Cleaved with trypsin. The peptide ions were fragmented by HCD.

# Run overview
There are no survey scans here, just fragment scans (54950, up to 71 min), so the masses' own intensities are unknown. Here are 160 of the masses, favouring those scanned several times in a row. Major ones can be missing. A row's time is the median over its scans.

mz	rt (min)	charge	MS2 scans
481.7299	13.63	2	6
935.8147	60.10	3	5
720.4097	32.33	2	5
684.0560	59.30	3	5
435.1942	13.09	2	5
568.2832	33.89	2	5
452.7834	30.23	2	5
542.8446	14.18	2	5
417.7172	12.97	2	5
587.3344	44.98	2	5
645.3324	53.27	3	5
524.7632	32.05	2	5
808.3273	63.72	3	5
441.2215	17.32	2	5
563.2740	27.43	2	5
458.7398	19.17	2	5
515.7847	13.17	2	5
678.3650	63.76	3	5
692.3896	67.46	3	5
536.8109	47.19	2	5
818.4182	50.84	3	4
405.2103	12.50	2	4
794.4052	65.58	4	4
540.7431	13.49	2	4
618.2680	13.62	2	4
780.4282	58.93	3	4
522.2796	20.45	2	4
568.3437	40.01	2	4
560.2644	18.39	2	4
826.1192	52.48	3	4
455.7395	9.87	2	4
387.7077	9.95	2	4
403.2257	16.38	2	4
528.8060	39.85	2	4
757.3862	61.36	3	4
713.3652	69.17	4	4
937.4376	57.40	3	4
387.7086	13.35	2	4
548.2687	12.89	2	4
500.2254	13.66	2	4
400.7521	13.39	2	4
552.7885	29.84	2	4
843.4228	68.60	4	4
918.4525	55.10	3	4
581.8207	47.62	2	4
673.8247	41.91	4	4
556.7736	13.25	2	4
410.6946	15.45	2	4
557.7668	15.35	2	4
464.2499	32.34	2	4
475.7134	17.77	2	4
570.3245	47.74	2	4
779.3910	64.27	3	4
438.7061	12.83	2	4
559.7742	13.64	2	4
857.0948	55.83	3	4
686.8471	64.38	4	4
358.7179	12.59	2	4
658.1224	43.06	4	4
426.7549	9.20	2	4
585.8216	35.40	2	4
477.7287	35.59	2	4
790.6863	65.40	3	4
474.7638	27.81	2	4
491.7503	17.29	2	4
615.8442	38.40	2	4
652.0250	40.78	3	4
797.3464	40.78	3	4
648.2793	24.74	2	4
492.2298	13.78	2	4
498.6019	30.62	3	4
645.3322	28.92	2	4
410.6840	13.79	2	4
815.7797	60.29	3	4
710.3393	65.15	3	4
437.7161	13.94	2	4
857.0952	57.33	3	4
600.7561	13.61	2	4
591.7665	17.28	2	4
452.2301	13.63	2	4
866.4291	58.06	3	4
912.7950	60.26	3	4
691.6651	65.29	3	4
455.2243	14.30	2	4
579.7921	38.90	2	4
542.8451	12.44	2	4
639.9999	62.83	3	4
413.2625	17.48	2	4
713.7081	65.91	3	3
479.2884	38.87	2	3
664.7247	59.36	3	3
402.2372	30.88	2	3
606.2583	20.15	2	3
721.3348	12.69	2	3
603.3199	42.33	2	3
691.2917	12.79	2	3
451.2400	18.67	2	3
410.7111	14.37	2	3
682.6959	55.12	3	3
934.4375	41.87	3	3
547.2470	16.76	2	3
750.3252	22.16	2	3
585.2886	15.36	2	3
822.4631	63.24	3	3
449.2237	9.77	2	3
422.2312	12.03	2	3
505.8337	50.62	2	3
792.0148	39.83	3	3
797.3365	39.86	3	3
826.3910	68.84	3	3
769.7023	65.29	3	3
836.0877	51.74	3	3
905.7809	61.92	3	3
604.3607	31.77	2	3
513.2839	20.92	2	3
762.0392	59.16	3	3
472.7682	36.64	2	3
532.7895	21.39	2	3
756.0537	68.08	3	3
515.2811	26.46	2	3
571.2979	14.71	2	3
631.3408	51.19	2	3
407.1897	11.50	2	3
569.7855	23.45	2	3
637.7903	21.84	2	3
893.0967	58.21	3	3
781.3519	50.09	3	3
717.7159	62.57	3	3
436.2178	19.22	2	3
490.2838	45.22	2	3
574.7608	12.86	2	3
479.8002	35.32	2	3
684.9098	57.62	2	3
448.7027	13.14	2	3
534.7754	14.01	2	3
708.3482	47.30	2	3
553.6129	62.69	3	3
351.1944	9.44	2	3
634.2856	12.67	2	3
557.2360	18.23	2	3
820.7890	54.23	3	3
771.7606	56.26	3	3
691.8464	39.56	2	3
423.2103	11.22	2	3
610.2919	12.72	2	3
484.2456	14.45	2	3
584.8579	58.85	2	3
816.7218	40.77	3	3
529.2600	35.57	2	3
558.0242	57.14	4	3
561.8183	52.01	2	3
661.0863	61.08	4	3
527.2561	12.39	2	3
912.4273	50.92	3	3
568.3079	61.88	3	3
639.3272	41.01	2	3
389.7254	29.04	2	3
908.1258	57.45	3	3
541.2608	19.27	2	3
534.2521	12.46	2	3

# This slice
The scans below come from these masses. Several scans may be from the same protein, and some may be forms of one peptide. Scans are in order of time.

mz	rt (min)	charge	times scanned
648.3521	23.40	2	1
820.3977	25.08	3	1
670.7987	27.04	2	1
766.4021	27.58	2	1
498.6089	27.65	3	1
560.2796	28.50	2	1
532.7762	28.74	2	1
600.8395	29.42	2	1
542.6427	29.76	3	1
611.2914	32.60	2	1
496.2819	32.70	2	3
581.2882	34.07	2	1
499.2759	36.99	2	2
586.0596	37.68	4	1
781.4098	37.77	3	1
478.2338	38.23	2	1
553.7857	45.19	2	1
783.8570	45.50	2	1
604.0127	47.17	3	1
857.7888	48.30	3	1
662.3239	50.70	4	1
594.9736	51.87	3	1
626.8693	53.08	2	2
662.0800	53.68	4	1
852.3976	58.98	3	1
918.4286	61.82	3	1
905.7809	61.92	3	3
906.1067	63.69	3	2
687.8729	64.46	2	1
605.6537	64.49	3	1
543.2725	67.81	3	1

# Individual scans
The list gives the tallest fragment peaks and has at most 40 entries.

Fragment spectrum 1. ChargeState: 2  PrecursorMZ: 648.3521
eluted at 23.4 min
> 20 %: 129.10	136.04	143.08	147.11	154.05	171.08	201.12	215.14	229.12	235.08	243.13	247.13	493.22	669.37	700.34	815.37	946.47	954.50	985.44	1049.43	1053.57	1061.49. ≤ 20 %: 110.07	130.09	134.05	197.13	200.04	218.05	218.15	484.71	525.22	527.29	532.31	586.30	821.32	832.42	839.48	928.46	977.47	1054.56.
Proposed peptide: EIVDGIHSQVAK, probability 99%
Peak identities:
a2 215.14
y2-NH3 201.12
b2 243.13
y9 954.50
y1-H2O 129.10
y6 669.37
y1 147.11
y10 1053.57
Imm-H 110.07
y8 839.48
y5 532.31
y2 218.15
y1-NH3 130.09
y10²⁺ 527.29

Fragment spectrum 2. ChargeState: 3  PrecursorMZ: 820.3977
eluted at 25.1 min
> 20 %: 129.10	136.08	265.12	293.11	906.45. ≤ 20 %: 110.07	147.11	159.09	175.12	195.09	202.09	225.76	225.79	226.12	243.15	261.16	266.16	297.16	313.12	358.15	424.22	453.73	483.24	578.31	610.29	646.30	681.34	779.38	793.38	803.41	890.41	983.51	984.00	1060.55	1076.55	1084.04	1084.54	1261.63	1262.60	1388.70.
Proposed peptide: YEGGSPAGSHKPNTAVPQAWYNK, probability 90%
Peak identities:
Imm-Y 136.08
y7 906.45
a2 265.12
b2 293.11
y1-H2O 129.10
y12 1388.70
y18²⁺ 983.51
internal-PQ 226.12
y21²⁺+i 1084.54
internal-PAGSHK 578.31
Imm-H 110.07
internal-PQA 297.16
y3 424.22
y5 681.34
y1 147.11
y2 261.16
internal-HK 266.16
Imm-W 159.09
y7²⁺ 453.73
y21²⁺ 1084.04
y4 610.29
y9 1076.55
y2-H2O 243.15
internal-PQAWY 646.30

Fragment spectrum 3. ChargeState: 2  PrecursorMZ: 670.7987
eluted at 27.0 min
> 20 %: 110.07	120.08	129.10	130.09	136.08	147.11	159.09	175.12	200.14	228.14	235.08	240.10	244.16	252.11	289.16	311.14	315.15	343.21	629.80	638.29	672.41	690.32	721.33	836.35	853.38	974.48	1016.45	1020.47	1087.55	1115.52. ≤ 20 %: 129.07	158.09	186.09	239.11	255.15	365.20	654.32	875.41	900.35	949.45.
Proposed peptide: QQALDM[Oxidation]FSDNR, probability 90%
Peak identities:
y1 175.12
y2 289.16
b2-NH3 240.10
y7-CH4SO 836.35
b3-NH3 311.14
Imm-F 120.08
y6-CH4SO 721.33
y5 638.29
b2-H2O 239.11
y7 900.35
y1-NH3 158.09

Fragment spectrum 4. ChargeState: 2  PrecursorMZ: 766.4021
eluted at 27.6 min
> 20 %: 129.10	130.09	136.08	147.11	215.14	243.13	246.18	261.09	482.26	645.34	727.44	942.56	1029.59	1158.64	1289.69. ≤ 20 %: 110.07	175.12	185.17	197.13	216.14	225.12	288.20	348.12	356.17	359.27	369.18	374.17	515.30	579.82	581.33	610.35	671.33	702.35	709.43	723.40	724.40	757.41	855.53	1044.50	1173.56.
Proposed peptide: EIMESSKPAAELVK, probability 99%
Peak identities:
a2 215.14
y7 727.44
y1-H2O 129.10
b2 243.13
y1 147.11
y10 1029.59
internal-ME 261.09
y1-NH3 130.09
y11 1158.64
y12²⁺ 645.34
y12 1289.69
internal-PAAEL 482.26
y9 942.56
y2 246.18
y8 855.53
internal-PAAELV 581.33
internal-PAAE 369.18
b3-H2O 356.17
b11 1173.56
precursor-H2O²⁺ 757.41
internal-SK 216.14
b10 1044.50
b3 374.17
y3 359.27
y10²⁺ 515.30
b2-H2O 225.12
y7-H2O 709.43
internal-MES 348.12
y11²⁺ 579.82

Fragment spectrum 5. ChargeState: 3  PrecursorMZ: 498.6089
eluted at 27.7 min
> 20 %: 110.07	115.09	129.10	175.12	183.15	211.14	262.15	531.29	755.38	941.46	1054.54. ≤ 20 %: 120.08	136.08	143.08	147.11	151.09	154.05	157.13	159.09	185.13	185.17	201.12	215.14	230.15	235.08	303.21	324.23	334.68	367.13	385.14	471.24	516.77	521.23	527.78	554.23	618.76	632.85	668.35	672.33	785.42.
Proposed peptide: KTPILWSHGIADR, probability 90%
Peak identities:
y1 175.12
y7 755.38
y8 941.46
y9 1054.54
y5 531.29
Imm-H 110.07
y9²⁺ 527.78
y6 668.35
internal-PIL 324.23
Imm-W 159.09
y8²⁺ 471.24
y6²⁺ 334.68
b2 230.15
y11²⁺ 632.85

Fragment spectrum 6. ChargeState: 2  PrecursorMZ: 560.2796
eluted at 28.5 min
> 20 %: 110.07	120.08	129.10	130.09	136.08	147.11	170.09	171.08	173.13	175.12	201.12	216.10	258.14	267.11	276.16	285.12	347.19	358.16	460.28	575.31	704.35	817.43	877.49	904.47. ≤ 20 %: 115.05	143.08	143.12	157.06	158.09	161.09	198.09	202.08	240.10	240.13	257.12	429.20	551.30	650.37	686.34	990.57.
Proposed peptide: GGTSIEDLAEK, probability 99%
Peak identities:
y6 704.35
y1-H2O 129.10
y1 147.11
y7 817.43
y8 904.47
y3 347.19
internal-SI-CO 173.13
b4-H2O 285.12
y1-NH3 130.09
y4 460.28
y5 575.31
y2 276.16
internal-IED 358.16
b3 216.10
y2-H2O 258.14
internal-SI 201.12
b2 115.05
b3-H2O 198.09
y6-H2O 686.34
internal-EDLA 429.20

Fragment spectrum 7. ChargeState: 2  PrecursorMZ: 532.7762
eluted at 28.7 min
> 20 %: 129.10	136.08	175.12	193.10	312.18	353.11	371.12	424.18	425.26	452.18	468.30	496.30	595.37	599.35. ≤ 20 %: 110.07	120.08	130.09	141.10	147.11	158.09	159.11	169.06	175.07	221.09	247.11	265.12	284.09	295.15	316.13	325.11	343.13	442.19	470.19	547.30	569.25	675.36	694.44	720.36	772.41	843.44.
Proposed peptide: [Gln->pyro-Glu]-QGDSVVALHR, probability 99%
Peak identities:
y5 595.37
y4 496.30
y1 175.12
b4 371.12
b4-H2O 353.11
b5-H2O 452.18
y3 425.26
y2 312.18
a4 343.13
Imm-H 110.07
b3 284.09
y6 694.44
a5 442.19
b5 470.19
b2 169.06
b6 569.25
y1-NH3 158.09
y2-NH3 295.15

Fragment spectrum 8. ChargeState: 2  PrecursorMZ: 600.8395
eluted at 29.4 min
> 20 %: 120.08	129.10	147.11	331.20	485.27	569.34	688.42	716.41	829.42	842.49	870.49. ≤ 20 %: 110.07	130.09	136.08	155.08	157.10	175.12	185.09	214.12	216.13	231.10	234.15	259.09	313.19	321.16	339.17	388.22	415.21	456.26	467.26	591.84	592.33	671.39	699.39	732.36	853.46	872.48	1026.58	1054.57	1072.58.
Proposed peptide: RIGELFPGPSK, probability 99%
Peak identities:
b6 716.41
b8 870.49
a6 688.42
y5 485.27
y3 331.20
y1-H2O 129.10
b5 569.34
y1 147.11
Imm-F 120.08
a8 842.49
y4 388.22
y1-NH3 130.09
b4 456.26
internal-PG 155.08
y2 234.15
a10 1026.58
y5-H2O 467.26
b10 1054.57
precursor-NH3²⁺ 592.33
precursor-H2O²⁺ 591.84
internal-PS 185.09
y3-H2O 313.19
b6-NH3 699.39
internal-PS-CO 157.10
internal-PGPS 339.17
y2-H2O 216.13
b8-NH3 853.46

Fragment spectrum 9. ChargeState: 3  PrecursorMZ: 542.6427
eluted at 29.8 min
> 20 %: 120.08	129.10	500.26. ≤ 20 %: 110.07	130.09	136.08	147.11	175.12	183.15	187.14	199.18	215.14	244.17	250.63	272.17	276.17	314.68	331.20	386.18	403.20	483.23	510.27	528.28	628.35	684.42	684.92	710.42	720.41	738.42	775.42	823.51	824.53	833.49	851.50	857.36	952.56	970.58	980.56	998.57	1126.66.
Proposed peptide: EELRPLLFKPNNR, probability 99%
Peak identities:
y4 500.26
Imm-F 120.08
b7 851.50
a8 970.58
y5 628.35
a7 823.51
b8 998.57
y6 775.42
b6 738.42
y4²⁺ 250.63
y1 175.12
y4-NH3 483.23
b4-H2O 510.27
internal-FK 276.17
a6 710.42
y3 403.20
b4 528.28
b6-H2O 720.41
y11²⁺+i 684.92
y5²⁺ 314.68
b7-H2O 833.49
y11²⁺ 684.42
y3-NH3 386.18
b9 1126.66
b8-H2O 980.56

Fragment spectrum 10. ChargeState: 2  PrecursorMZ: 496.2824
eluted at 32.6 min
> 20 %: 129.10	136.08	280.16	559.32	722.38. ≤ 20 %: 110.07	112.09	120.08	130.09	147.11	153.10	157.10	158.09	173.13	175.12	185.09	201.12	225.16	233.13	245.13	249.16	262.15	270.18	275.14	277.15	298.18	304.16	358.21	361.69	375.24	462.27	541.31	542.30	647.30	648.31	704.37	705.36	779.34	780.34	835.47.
Proposed peptide: GVIYPSISR, probability 99%
Peak identities:
y5 559.32
y6 722.38
a2 129.10
y5²⁺ 280.16
Imm-Y 136.08
y7 835.47
b3 270.18
b2 157.10
internal-IY-CO 249.16
y1 175.12
y4 462.27
y5-NH3 542.30
y5-H2O 541.31
internal-PS 185.09
y6-NH3 705.36
y2-NH3 245.13
y3 375.24
internal-IY 277.15
y6-H2O 704.37
y2 262.15
y1-NH3 158.09
internal-SI-CO 173.13
y6²⁺ 361.69
y3-NH3 358.21
internal-PSI 298.18
Imm-R-NH3 112.09
internal-SI 201.12

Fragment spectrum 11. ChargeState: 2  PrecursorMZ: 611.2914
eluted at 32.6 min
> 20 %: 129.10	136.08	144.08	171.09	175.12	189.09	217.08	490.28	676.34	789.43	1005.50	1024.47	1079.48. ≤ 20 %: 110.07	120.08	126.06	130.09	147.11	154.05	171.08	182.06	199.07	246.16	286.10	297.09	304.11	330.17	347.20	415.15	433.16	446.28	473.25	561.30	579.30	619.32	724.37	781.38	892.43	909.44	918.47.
Proposed peptide: SESELGEPFAR, probability 99%
Peak identities:
y6 676.34
b2 217.08
y4 490.28
a2 189.09
y7 789.43
y9 1005.50
y1 175.12
y4-NH3 473.25
Imm-F 120.08
b3 304.11
b3-H2O 286.10
y8 918.47
b4-H2O 415.15
b2-H2O 199.07
y5 619.32
y2 246.16
b4 433.16

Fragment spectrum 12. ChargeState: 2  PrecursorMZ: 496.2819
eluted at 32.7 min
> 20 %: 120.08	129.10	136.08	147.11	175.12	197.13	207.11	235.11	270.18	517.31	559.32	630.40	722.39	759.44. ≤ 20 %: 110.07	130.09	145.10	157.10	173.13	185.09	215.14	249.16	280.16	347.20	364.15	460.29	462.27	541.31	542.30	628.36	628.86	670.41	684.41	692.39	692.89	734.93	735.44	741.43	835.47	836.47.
Same precursor as scan 10 and at about the same time. Shared peaks include scan 10's b2, b3, y1, y4, y5, y5²⁺, y6 and y7.
Proposed peptide: GVIYPSISR, probability 99%
Peak identities:
Imm-Y 136.08
y5 559.32
a2 129.10
y6 722.39
y1 175.12
b3 270.18
y5²⁺ 280.16
b2 157.10
y4 462.27
y7 835.47
y5-H2O 541.31

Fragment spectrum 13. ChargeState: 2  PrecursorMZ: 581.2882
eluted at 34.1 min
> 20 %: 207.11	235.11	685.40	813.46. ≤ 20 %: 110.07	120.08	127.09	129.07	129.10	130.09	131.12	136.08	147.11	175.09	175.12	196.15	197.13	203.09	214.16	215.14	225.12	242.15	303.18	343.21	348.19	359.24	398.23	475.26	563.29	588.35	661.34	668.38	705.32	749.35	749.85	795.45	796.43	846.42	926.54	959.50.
Proposed peptide: AMLGQWGEAAK, probability 90%
Peak identities:
a2 175.09
y8 846.42
b2 203.09
y6 661.34
y1-H2O 129.10
y9 959.50
y1 147.11
y1-NH3 130.09
y5 475.26

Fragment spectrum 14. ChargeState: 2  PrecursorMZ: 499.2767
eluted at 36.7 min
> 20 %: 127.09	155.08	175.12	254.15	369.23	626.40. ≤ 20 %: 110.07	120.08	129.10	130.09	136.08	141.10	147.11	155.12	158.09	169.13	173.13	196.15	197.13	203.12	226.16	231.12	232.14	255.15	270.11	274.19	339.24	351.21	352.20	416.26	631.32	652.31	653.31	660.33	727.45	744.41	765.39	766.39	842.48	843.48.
Proposed peptide: GPVIFDPPR, probability 99%
Peak identities:
y3 369.23
b2 155.08
a2 127.09
y1 175.12
b3 254.15
y6 744.41
Imm-F 120.08
a3 226.16
y7 843.48
y5 631.32
internal-PV-CO 169.13
internal-PV 197.13
y3-NH3 352.20
y3-H2O 351.21
y2-NH3 255.15
y1-NH3 158.09

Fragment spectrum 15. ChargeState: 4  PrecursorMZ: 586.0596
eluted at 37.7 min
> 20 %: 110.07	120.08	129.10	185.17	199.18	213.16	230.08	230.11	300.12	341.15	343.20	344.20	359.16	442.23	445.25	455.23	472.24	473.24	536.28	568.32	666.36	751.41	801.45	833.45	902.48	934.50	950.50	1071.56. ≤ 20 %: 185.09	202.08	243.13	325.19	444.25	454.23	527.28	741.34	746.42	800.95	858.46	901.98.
Proposed peptide: IVNDPSDVGLFLHTSGTTSRPK, probability 99%
Peak identities:
a2 185.17
y9 934.50
y14²⁺ 751.41
Imm-H 110.07
b2 213.16
y10 1071.56
Imm-F 120.08
y8 833.45
internal-SDVG 359.16
internal-DPS 300.12
y12²⁺ 666.36
y10²⁺ 536.28
y17²⁺+i 902.48
b4 442.23
y15²⁺+i 801.45
y1-H2O 129.10
internal-ND 230.08
y18²⁺ 950.50
internal-PS 185.09
y17²⁺ 901.98
y10-H2O²⁺ 527.28
y7 746.42
b7 741.34
y16²⁺ 858.46
y15²⁺ 800.95
internal-ND-CO 202.08

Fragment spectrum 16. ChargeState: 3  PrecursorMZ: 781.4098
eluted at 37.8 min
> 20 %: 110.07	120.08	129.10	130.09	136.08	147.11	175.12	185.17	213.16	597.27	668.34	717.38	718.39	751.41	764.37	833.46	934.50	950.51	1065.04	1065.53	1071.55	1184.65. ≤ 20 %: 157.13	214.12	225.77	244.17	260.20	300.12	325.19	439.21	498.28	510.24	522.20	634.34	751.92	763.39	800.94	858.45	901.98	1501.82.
Proposed peptide: IVNDPSDVGLFLHTSGTTSRPK as its M+1 isotope, probability 95%
Peak identities:
a2 185.17
y18²⁺ 950.51
y1-H2O 129.10
b2 213.16
Imm-H 110.07
y1 147.11
Imm-F 120.08
y10 1071.55
y9 934.50
y20²⁺ 1065.04
y14²⁺ 751.41
y11 1184.65
y1-NH3 130.09
y8 833.46
internal-DPS 300.12
y17²⁺ 901.98
y15²⁺ 800.94
internal-VN 214.12
y14 1501.82
y2 244.17
y16²⁺ 858.45

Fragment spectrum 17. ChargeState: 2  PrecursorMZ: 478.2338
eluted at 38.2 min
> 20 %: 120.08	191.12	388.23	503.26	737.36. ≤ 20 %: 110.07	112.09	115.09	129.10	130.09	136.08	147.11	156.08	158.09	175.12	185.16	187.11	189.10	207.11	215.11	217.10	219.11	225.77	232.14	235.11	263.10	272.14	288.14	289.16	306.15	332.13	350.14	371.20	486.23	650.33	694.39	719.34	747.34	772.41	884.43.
Proposed peptide: AFSFDVGGR, probability 99%
Peak identities:
Imm-F 120.08
y7 737.36
a2 191.12
y4 388.23
y5 503.26
y6 650.33
b2 219.11
internal-FS-CO 207.11
internal-SFD 350.14
y3 289.16
internal-FS 235.11
y1 175.12
y3-NH3 272.14
y1-NH3 158.09
b3-H2O 288.14
y7-H2O 719.34
b3 306.15
y5-NH3 486.23
Imm-R-NH3 112.09
y4-NH3 371.20
internal-FS-H2O 217.10
internal-FD 263.10
y2 232.14
internal-SFD-H2O 332.13
y2-NH3 215.11
y8 884.43

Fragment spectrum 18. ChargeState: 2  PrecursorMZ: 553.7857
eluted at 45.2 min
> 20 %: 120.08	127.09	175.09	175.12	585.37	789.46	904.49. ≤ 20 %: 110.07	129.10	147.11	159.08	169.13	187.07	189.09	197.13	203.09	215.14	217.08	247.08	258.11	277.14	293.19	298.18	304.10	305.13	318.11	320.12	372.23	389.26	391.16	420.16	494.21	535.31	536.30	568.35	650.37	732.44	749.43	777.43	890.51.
Proposed peptide: AMDGFPVTIR, probability 99%
Peak identities:
y5 585.37
y8 904.49
a2 175.09
y7 789.46
Imm-F 120.08
y1 175.12
b2 203.09
internal-DGF 320.12
y6 732.44
internal-MDG 304.10
internal-MD 247.08
y5-NH3 568.35
y5²⁺ 293.19
internal-PVT 298.18
internal-TI 215.14
internal-PV 197.13
y3 389.26
internal-PV-CO 169.13
y3-NH3 372.23
b3 318.11

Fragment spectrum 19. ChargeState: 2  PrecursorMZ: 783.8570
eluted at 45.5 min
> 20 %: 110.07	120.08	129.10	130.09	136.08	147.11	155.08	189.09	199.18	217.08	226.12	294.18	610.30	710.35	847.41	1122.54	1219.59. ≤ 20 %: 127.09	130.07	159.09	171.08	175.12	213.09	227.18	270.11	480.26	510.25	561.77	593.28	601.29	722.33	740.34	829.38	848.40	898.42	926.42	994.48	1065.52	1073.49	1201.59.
Proposed peptide: TDMPGAFHTEWFK, probability 99%
Peak identities:
b2 217.08
y10²⁺ 610.30
y10 1219.59
y1-H2O 129.10
y1 147.11
Imm-H 110.07
Imm-F 120.08
y1-NH3 130.09
y9 1122.54
y6 847.41
y5 710.35
internal-PGA 226.12
y2 294.18
a2 189.09
internal-PG 155.08
Imm-W 159.09
y7 994.48
internal-PGAFH 510.25
internal-PG-CO 127.09
y3 480.26
y10-H2O²⁺ 601.29
y9²⁺ 561.77
y10-H2O 1201.59
y8 1065.52

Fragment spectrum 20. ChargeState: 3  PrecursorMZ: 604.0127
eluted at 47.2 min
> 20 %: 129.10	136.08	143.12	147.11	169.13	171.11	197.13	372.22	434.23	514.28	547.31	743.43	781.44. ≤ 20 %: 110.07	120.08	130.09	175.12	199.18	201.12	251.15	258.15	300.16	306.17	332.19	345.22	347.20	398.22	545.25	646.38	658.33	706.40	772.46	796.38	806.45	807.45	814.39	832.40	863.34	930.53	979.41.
Proposed peptide: M[Oxidation]RPIPIGVSADLLVGQK, probability 90%
Peak identities:
y1-H2O 129.10
b4 514.28
b7 781.44
y1 147.11
y9 930.53
y1-NH3 130.09
b5²⁺ 306.17
y3 332.19
b6-H2O 706.40
y7 772.46
y2-NH3 258.15
Likely co-fragmented peptide: IHFM[Oxidation]LSSYAPVISAEK [z=3] - b2 251.15, y3 347.20, b3 398.22, y4 434.23, b4 545.25, y5 547.31, y6 646.38, y7 743.43, b7 832.40

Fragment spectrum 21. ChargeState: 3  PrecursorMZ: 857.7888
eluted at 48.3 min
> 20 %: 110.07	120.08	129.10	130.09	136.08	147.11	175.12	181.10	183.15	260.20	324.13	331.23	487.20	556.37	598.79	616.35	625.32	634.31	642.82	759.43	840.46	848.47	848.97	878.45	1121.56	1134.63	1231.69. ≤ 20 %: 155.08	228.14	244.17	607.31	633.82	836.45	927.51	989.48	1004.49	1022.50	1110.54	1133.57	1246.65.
Proposed peptide: RFGWIVPAYTM[Oxidation]PPNAQHVTVLR as its M+2 isotope, probability 70%
Peak identities:
Imm-H 110.07
Imm-Y 136.08
y11 1231.69
Imm-F 120.08
y1 175.12
y11²⁺ 616.35
b6 759.43
y10 1134.63
y20²⁺ 1133.57
b8 927.51

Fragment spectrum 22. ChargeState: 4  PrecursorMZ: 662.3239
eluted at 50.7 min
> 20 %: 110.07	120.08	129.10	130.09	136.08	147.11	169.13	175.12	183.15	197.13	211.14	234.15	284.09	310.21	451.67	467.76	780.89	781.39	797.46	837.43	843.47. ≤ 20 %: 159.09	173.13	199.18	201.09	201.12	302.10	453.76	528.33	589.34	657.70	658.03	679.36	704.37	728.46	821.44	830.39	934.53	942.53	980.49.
Proposed peptide: EGDLPLYGFHDPESFVN[Deamidated]SIQKPR, probability 55%
Peak identities:
Imm-H 110.07
Imm-F 120.08
y7 843.47
Imm-Y 136.08
y1 175.12
b3-H2O 284.09
y8 942.53
b3 302.10
y4 528.33

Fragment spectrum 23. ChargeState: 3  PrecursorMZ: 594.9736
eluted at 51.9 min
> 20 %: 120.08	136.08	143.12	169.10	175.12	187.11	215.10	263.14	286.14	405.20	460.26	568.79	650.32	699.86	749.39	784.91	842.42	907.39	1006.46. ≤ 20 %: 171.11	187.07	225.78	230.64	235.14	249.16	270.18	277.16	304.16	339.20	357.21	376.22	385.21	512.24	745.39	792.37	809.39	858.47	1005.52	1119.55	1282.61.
Proposed peptide: VDAVVYLVDAYDRER, probability 99%
Peak identities:
b2 215.10
b3 286.14
y11²⁺ 699.86
y6²⁺ 405.20
y10²⁺ 650.32
y13²⁺ 784.91
a2 187.11
y14²⁺ 842.42
y9²⁺ 568.79
Imm-Y 136.08
y12²⁺ 749.39
internal-AV-CO 143.12
y1 175.12
y3 460.26
internal-VY 263.14
y8-NH3 1006.46
y7-NH3 907.39
internal-AV 171.11
internal-VY-CO 235.14
b4 385.21
internal-YL 277.16
y6 809.39
internal-YL-CO 249.16
internal-DA 187.07
a4 357.21
y9-NH3 1119.55
y8²⁺ 512.24
internal-VYL 376.22
y2 304.16
internal-AVV 270.18
y6-NH3 792.37
y10-NH3 1282.61
y3²⁺ 230.64

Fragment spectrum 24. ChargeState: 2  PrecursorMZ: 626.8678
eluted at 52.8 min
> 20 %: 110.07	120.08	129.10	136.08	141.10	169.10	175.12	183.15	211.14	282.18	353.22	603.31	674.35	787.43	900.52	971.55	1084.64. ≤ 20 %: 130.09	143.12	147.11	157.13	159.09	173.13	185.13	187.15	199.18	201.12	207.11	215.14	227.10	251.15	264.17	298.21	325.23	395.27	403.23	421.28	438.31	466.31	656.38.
Proposed peptide: APIAILAAEIDR, probability 99%
Peak identities:
y7 787.43
y9 971.55
b2 169.10
y1 175.12
y6 674.35
b3 282.18
y8 900.52
b4 353.22
a2 141.10
internal-PI-CO 183.15
internal-PI 211.14
y10 1084.64
y5 603.31
internal-IA 185.13
internal-PIAI 395.27
b5 466.31
a5 438.31
internal-IA-CO 157.13
a4 325.23
b3-H2O 264.17
internal-IAI 298.21
y3 403.23

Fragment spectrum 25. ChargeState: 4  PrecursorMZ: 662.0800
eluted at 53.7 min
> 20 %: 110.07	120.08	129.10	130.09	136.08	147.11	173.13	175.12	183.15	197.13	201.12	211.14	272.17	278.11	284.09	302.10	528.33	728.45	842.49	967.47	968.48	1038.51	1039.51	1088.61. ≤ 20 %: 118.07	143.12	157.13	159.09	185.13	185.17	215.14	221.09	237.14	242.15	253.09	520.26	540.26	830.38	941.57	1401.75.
Proposed peptide: EGDLPLYGFHDPESFVNSIQKPR, probability 90%
Peak identities:
Imm-Y 136.08
Imm-F 120.08
Imm-H 110.07
internal-LP-CO 183.15
internal-SI-CO 173.13
y7 842.49
internal-SI 201.12
y1 175.12
internal-LP 211.14
y4 528.33
b3-H2O 284.09
y9 1088.61
b3 302.10
y6 728.45
y2 272.17
internal-IQ 242.15
internal-YG 221.09
internal-HD 253.09
y12 1401.75

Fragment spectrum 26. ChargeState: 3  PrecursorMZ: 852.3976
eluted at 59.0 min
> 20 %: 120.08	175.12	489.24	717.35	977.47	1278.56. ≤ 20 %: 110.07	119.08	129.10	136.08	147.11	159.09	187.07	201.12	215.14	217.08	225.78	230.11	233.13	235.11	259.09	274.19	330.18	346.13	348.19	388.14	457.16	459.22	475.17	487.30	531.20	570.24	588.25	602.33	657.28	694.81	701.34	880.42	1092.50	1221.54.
Proposed peptide: ISEEEISFLTQGEDPYDDNVVR, probability 99%
Peak identities:
y8 977.47
y11 1278.56
y6 717.35
Imm-F 120.08
y1 175.12
y8²⁺ 489.24
y9 1092.50
y7 880.42
y5 602.33
b5 588.25
y4 487.30
internal-TQ 230.11
Imm-Y 136.08
internal-SEEE 475.17
internal-EE 259.09
internal-SF 235.11
y2 274.19
internal-LT 215.14
b5-H2O 570.24
internal-SEE 346.13
b2 201.12
internal-SE 217.08
internal-GE 187.07
y10 1221.54
y12-H2O²⁺ 694.81
internal-ISF 348.19
b4 459.22
internal-EEE 388.14
b6 701.34

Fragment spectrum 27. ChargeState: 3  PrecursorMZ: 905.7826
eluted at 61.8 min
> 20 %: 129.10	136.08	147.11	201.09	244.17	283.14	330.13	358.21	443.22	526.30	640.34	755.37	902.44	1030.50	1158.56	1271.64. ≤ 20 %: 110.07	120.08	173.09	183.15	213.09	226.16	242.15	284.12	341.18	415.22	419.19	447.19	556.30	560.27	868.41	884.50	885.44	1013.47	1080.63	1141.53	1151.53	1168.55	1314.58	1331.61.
Proposed peptide: AEEILNNTPDAYILQQFDNPANPK, probability 99%
Peak identities:
y2 244.17
Imm-Y 136.08
b3 330.13
y5 526.30
b2 201.09
y8 902.44
y9 1030.50
b4 443.22
internal-NPA 283.14
y7 755.37
y10 1158.56
y3 358.21
y1-H2O 129.10
y11 1271.64
y6 640.34
y1 147.11
b8 885.44
y10-NH3 1141.53
Imm-F 120.08
b8-NH3 868.41
internal-LQ 242.15
internal-PDA 284.12
y2-H2O 226.16
internal-PDAY 447.19
y9-NH3 1013.47
b11 1168.55
b5 556.30
a2 173.09
b12 1331.61
b12-NH3 1314.58
b11-NH3 1151.53
internal-PDAYI 560.27
a4 415.22
y3-NH3 341.18
internal-PD 213.09

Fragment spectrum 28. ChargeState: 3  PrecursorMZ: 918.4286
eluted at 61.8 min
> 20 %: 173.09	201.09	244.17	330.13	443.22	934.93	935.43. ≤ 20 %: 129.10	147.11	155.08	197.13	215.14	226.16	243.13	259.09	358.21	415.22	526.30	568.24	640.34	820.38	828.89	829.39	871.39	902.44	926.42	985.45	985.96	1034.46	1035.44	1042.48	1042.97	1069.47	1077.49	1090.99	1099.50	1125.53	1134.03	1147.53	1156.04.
Against scan 27, the neutral mass is about 37.94 Da heavier. The peaks in common include scan 27's b3, b4, y1, y2, y3, y5, y6 and y8.
Proposed peptide: AEEILNNTPDAYILQQFDNPANPK plus a potassium ion in place of a proton (+37.956 Da), site not determined, probability 90%
Peak identities:
b2 201.09
b3 330.13
a2 173.09
y2 244.17
y16²⁺+i 935.43
y16²⁺ 934.93
b4 443.22
y5 526.30
y19²⁺ 1099.50
internal-EI-CO 215.14
y20²⁺ 1156.04
y6 640.34
y19-NH3²⁺ 1090.99
a4 415.22
y20-NH3²⁺ 1147.53
y18²⁺ 1042.48
y16-NH3²⁺ 926.42
y1-H2O 129.10
internal-EE 259.09
y1 147.11
internal-EI 243.13
y3 358.21
y8 902.44
y2-H2O 226.16

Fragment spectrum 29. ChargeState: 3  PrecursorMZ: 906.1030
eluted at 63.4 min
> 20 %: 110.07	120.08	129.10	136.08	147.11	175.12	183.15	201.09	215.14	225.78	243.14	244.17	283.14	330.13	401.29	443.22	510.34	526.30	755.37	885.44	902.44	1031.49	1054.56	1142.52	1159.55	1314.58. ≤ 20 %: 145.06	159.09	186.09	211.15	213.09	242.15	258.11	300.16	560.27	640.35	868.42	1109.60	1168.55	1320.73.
Against scan 27, the neutral mass is about 0.96 Da heavier. Shared peaks include scan 27's b8, b11, y1, y2, y5, y6, y7 and y8.
Proposed peptide: AEEILNNTPDAYILQQ[Deamidated]FDNPANPK, probability 99%
Peak identities:
y2 244.17
Imm-Y 136.08
Imm-F 120.08
y1-H2O 129.10
b3 330.13
y8 902.44
y1 147.11
y5 526.30
b2 201.09
y9 1031.49
internal-EI-CO 215.14
b8 885.44
internal-NPA 283.14
b4 443.22
internal-EI 243.14
y10 1159.55
y7 755.37
b12-NH3 1314.58
y10-NH3 1142.52
y6 640.35
internal-PDAYI 560.27
b11 1168.55
internal-PD 213.09
internal-LQ 242.15
internal-QQ[Deamidated] 258.11
b8-NH3 868.42
internal-AN 186.09

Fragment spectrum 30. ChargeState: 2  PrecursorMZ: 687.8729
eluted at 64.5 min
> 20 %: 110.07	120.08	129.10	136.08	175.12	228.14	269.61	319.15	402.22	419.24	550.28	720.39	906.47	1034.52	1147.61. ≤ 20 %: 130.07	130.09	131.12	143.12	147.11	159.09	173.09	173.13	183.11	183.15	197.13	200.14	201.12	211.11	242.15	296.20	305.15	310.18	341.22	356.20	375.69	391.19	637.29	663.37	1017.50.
Proposed peptide: LNLQWGLMPFR, probability 99%
Peak identities:
y7 906.47
b2 228.14
y6 720.39
Imm-F 120.08
y8 1034.52
y1 175.12
y3 419.24
y9 1147.61
y4 550.28
y3-NH3 402.22
a2 200.14
Imm-W 159.09
b3 341.22
internal-LQ 242.15
b2-NH3 211.11
y8-NH3 1017.50
y5 663.37
internal-NLQ 356.20

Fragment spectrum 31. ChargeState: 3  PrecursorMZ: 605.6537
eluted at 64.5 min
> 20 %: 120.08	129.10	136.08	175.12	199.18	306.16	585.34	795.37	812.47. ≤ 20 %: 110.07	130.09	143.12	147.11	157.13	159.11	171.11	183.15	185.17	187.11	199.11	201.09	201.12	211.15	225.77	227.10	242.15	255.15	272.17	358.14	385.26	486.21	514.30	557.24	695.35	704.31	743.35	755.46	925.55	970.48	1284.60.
Proposed peptide: VSPEMQAFLGGIAEIPR, probability 99%
Peak identities:
Imm-F 120.08
y8 812.47
y5 585.34
y1 175.12
y4 514.30
y9 925.55
y2 272.17
y3 385.26
y2-NH3 255.15
internal-PE 227.10
internal-LG-CO 143.12
a2 159.11
internal-LG 171.11
internal-PEMQAF 704.31
internal-PEMQA 557.24
internal-GIA 242.15
b7 743.35
internal-IP-CO 183.15
internal-PEM 358.14
internal-PE-CO 199.11
internal-PEMQ 486.21
internal-AE 201.09
internal-IP 211.15
b2 187.11

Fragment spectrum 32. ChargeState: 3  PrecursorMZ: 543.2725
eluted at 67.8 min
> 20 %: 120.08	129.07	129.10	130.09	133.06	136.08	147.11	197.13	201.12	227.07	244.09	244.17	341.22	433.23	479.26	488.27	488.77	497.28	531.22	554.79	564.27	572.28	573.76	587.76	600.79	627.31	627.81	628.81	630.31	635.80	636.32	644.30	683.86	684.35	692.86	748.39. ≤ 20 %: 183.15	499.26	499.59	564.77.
Proposed peptide: DQIYDIFQLLPPK with a calcium ion in place of two protons (+37.947 Da); the site is not settled, probability 90%
Peak identities:
y1-H2O 129.10
y10²⁺ 636.32
b2 244.09
Imm-F 120.08
Imm-Y 136.08
y11²⁺ 692.86
y1 147.11
y1-NH3 130.09
y3 341.22
y11-NH3²⁺ 684.35
y10-NH3²⁺ 627.81
y9²⁺ 554.79
y10-H2O²⁺ 627.31
b2-NH3 227.07
y2 244.17
y11-H2O²⁺ 683.86

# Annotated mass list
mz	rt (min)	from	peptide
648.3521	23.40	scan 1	EIVDGIHSQVAK
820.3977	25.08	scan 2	YEGGSPAGSHKPNTAVPQAWYNK
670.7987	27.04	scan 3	QQALDM[Oxidation]FSDNR
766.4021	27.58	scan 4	EIMESSKPAAELVK
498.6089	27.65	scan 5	KTPILWSHGIADR
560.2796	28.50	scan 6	GGTSIEDLAEK
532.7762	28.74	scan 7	[Gln->pyro-Glu]-QGDSVVALHR
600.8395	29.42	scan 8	RIGELFPGPSK
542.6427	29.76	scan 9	EELRPLLFKPNNR
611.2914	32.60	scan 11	SESELGEPFAR
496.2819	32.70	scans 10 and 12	GVIYPSISR
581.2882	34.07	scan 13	AMLGQWGEAAK
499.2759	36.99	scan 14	GPVIFDPPR
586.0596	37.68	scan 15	IVNDPSDVGLFLHTSGTTSRPK
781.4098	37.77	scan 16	IVNDPSDVGLFLHTSGTTSRPK as its M+1 isotope
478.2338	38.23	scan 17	AFSFDVGGR
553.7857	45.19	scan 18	AMDGFPVTIR
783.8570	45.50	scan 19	TDMPGAFHTEWFK
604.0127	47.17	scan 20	M[Oxidation]RPIPIGVSADLLVGQK
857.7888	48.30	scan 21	RFGWIVPAYTM[Oxidation]PPNAQHVTVLR as its M+2 isotope (uncertain)
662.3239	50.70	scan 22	EGDLPLYGFHDPESFVN[Deamidated]SIQKPR (uncertain)
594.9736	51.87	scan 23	VDAVVYLVDAYDRER
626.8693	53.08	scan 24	APIAILAAEIDR
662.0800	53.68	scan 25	EGDLPLYGFHDPESFVNSIQKPR
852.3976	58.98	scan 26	ISEEEISFLTQGEDPYDDNVVR
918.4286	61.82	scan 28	AEEILNNTPDAYILQQFDNPANPK, carrying a potassium ion in place of a proton (+37.956 Da) at an undetermined site
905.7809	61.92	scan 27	AEEILNNTPDAYILQQFDNPANPK
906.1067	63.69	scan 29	AEEILNNTPDAYILQQ[Deamidated]FDNPANPK
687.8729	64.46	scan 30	LNLQWGLMPFR
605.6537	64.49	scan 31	VSPEMQAFLGGIAEIPR
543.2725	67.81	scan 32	DQIYDIFQLLPPK and a calcium ion in place of two protons (+37.947 Da), position not fixed by the fragments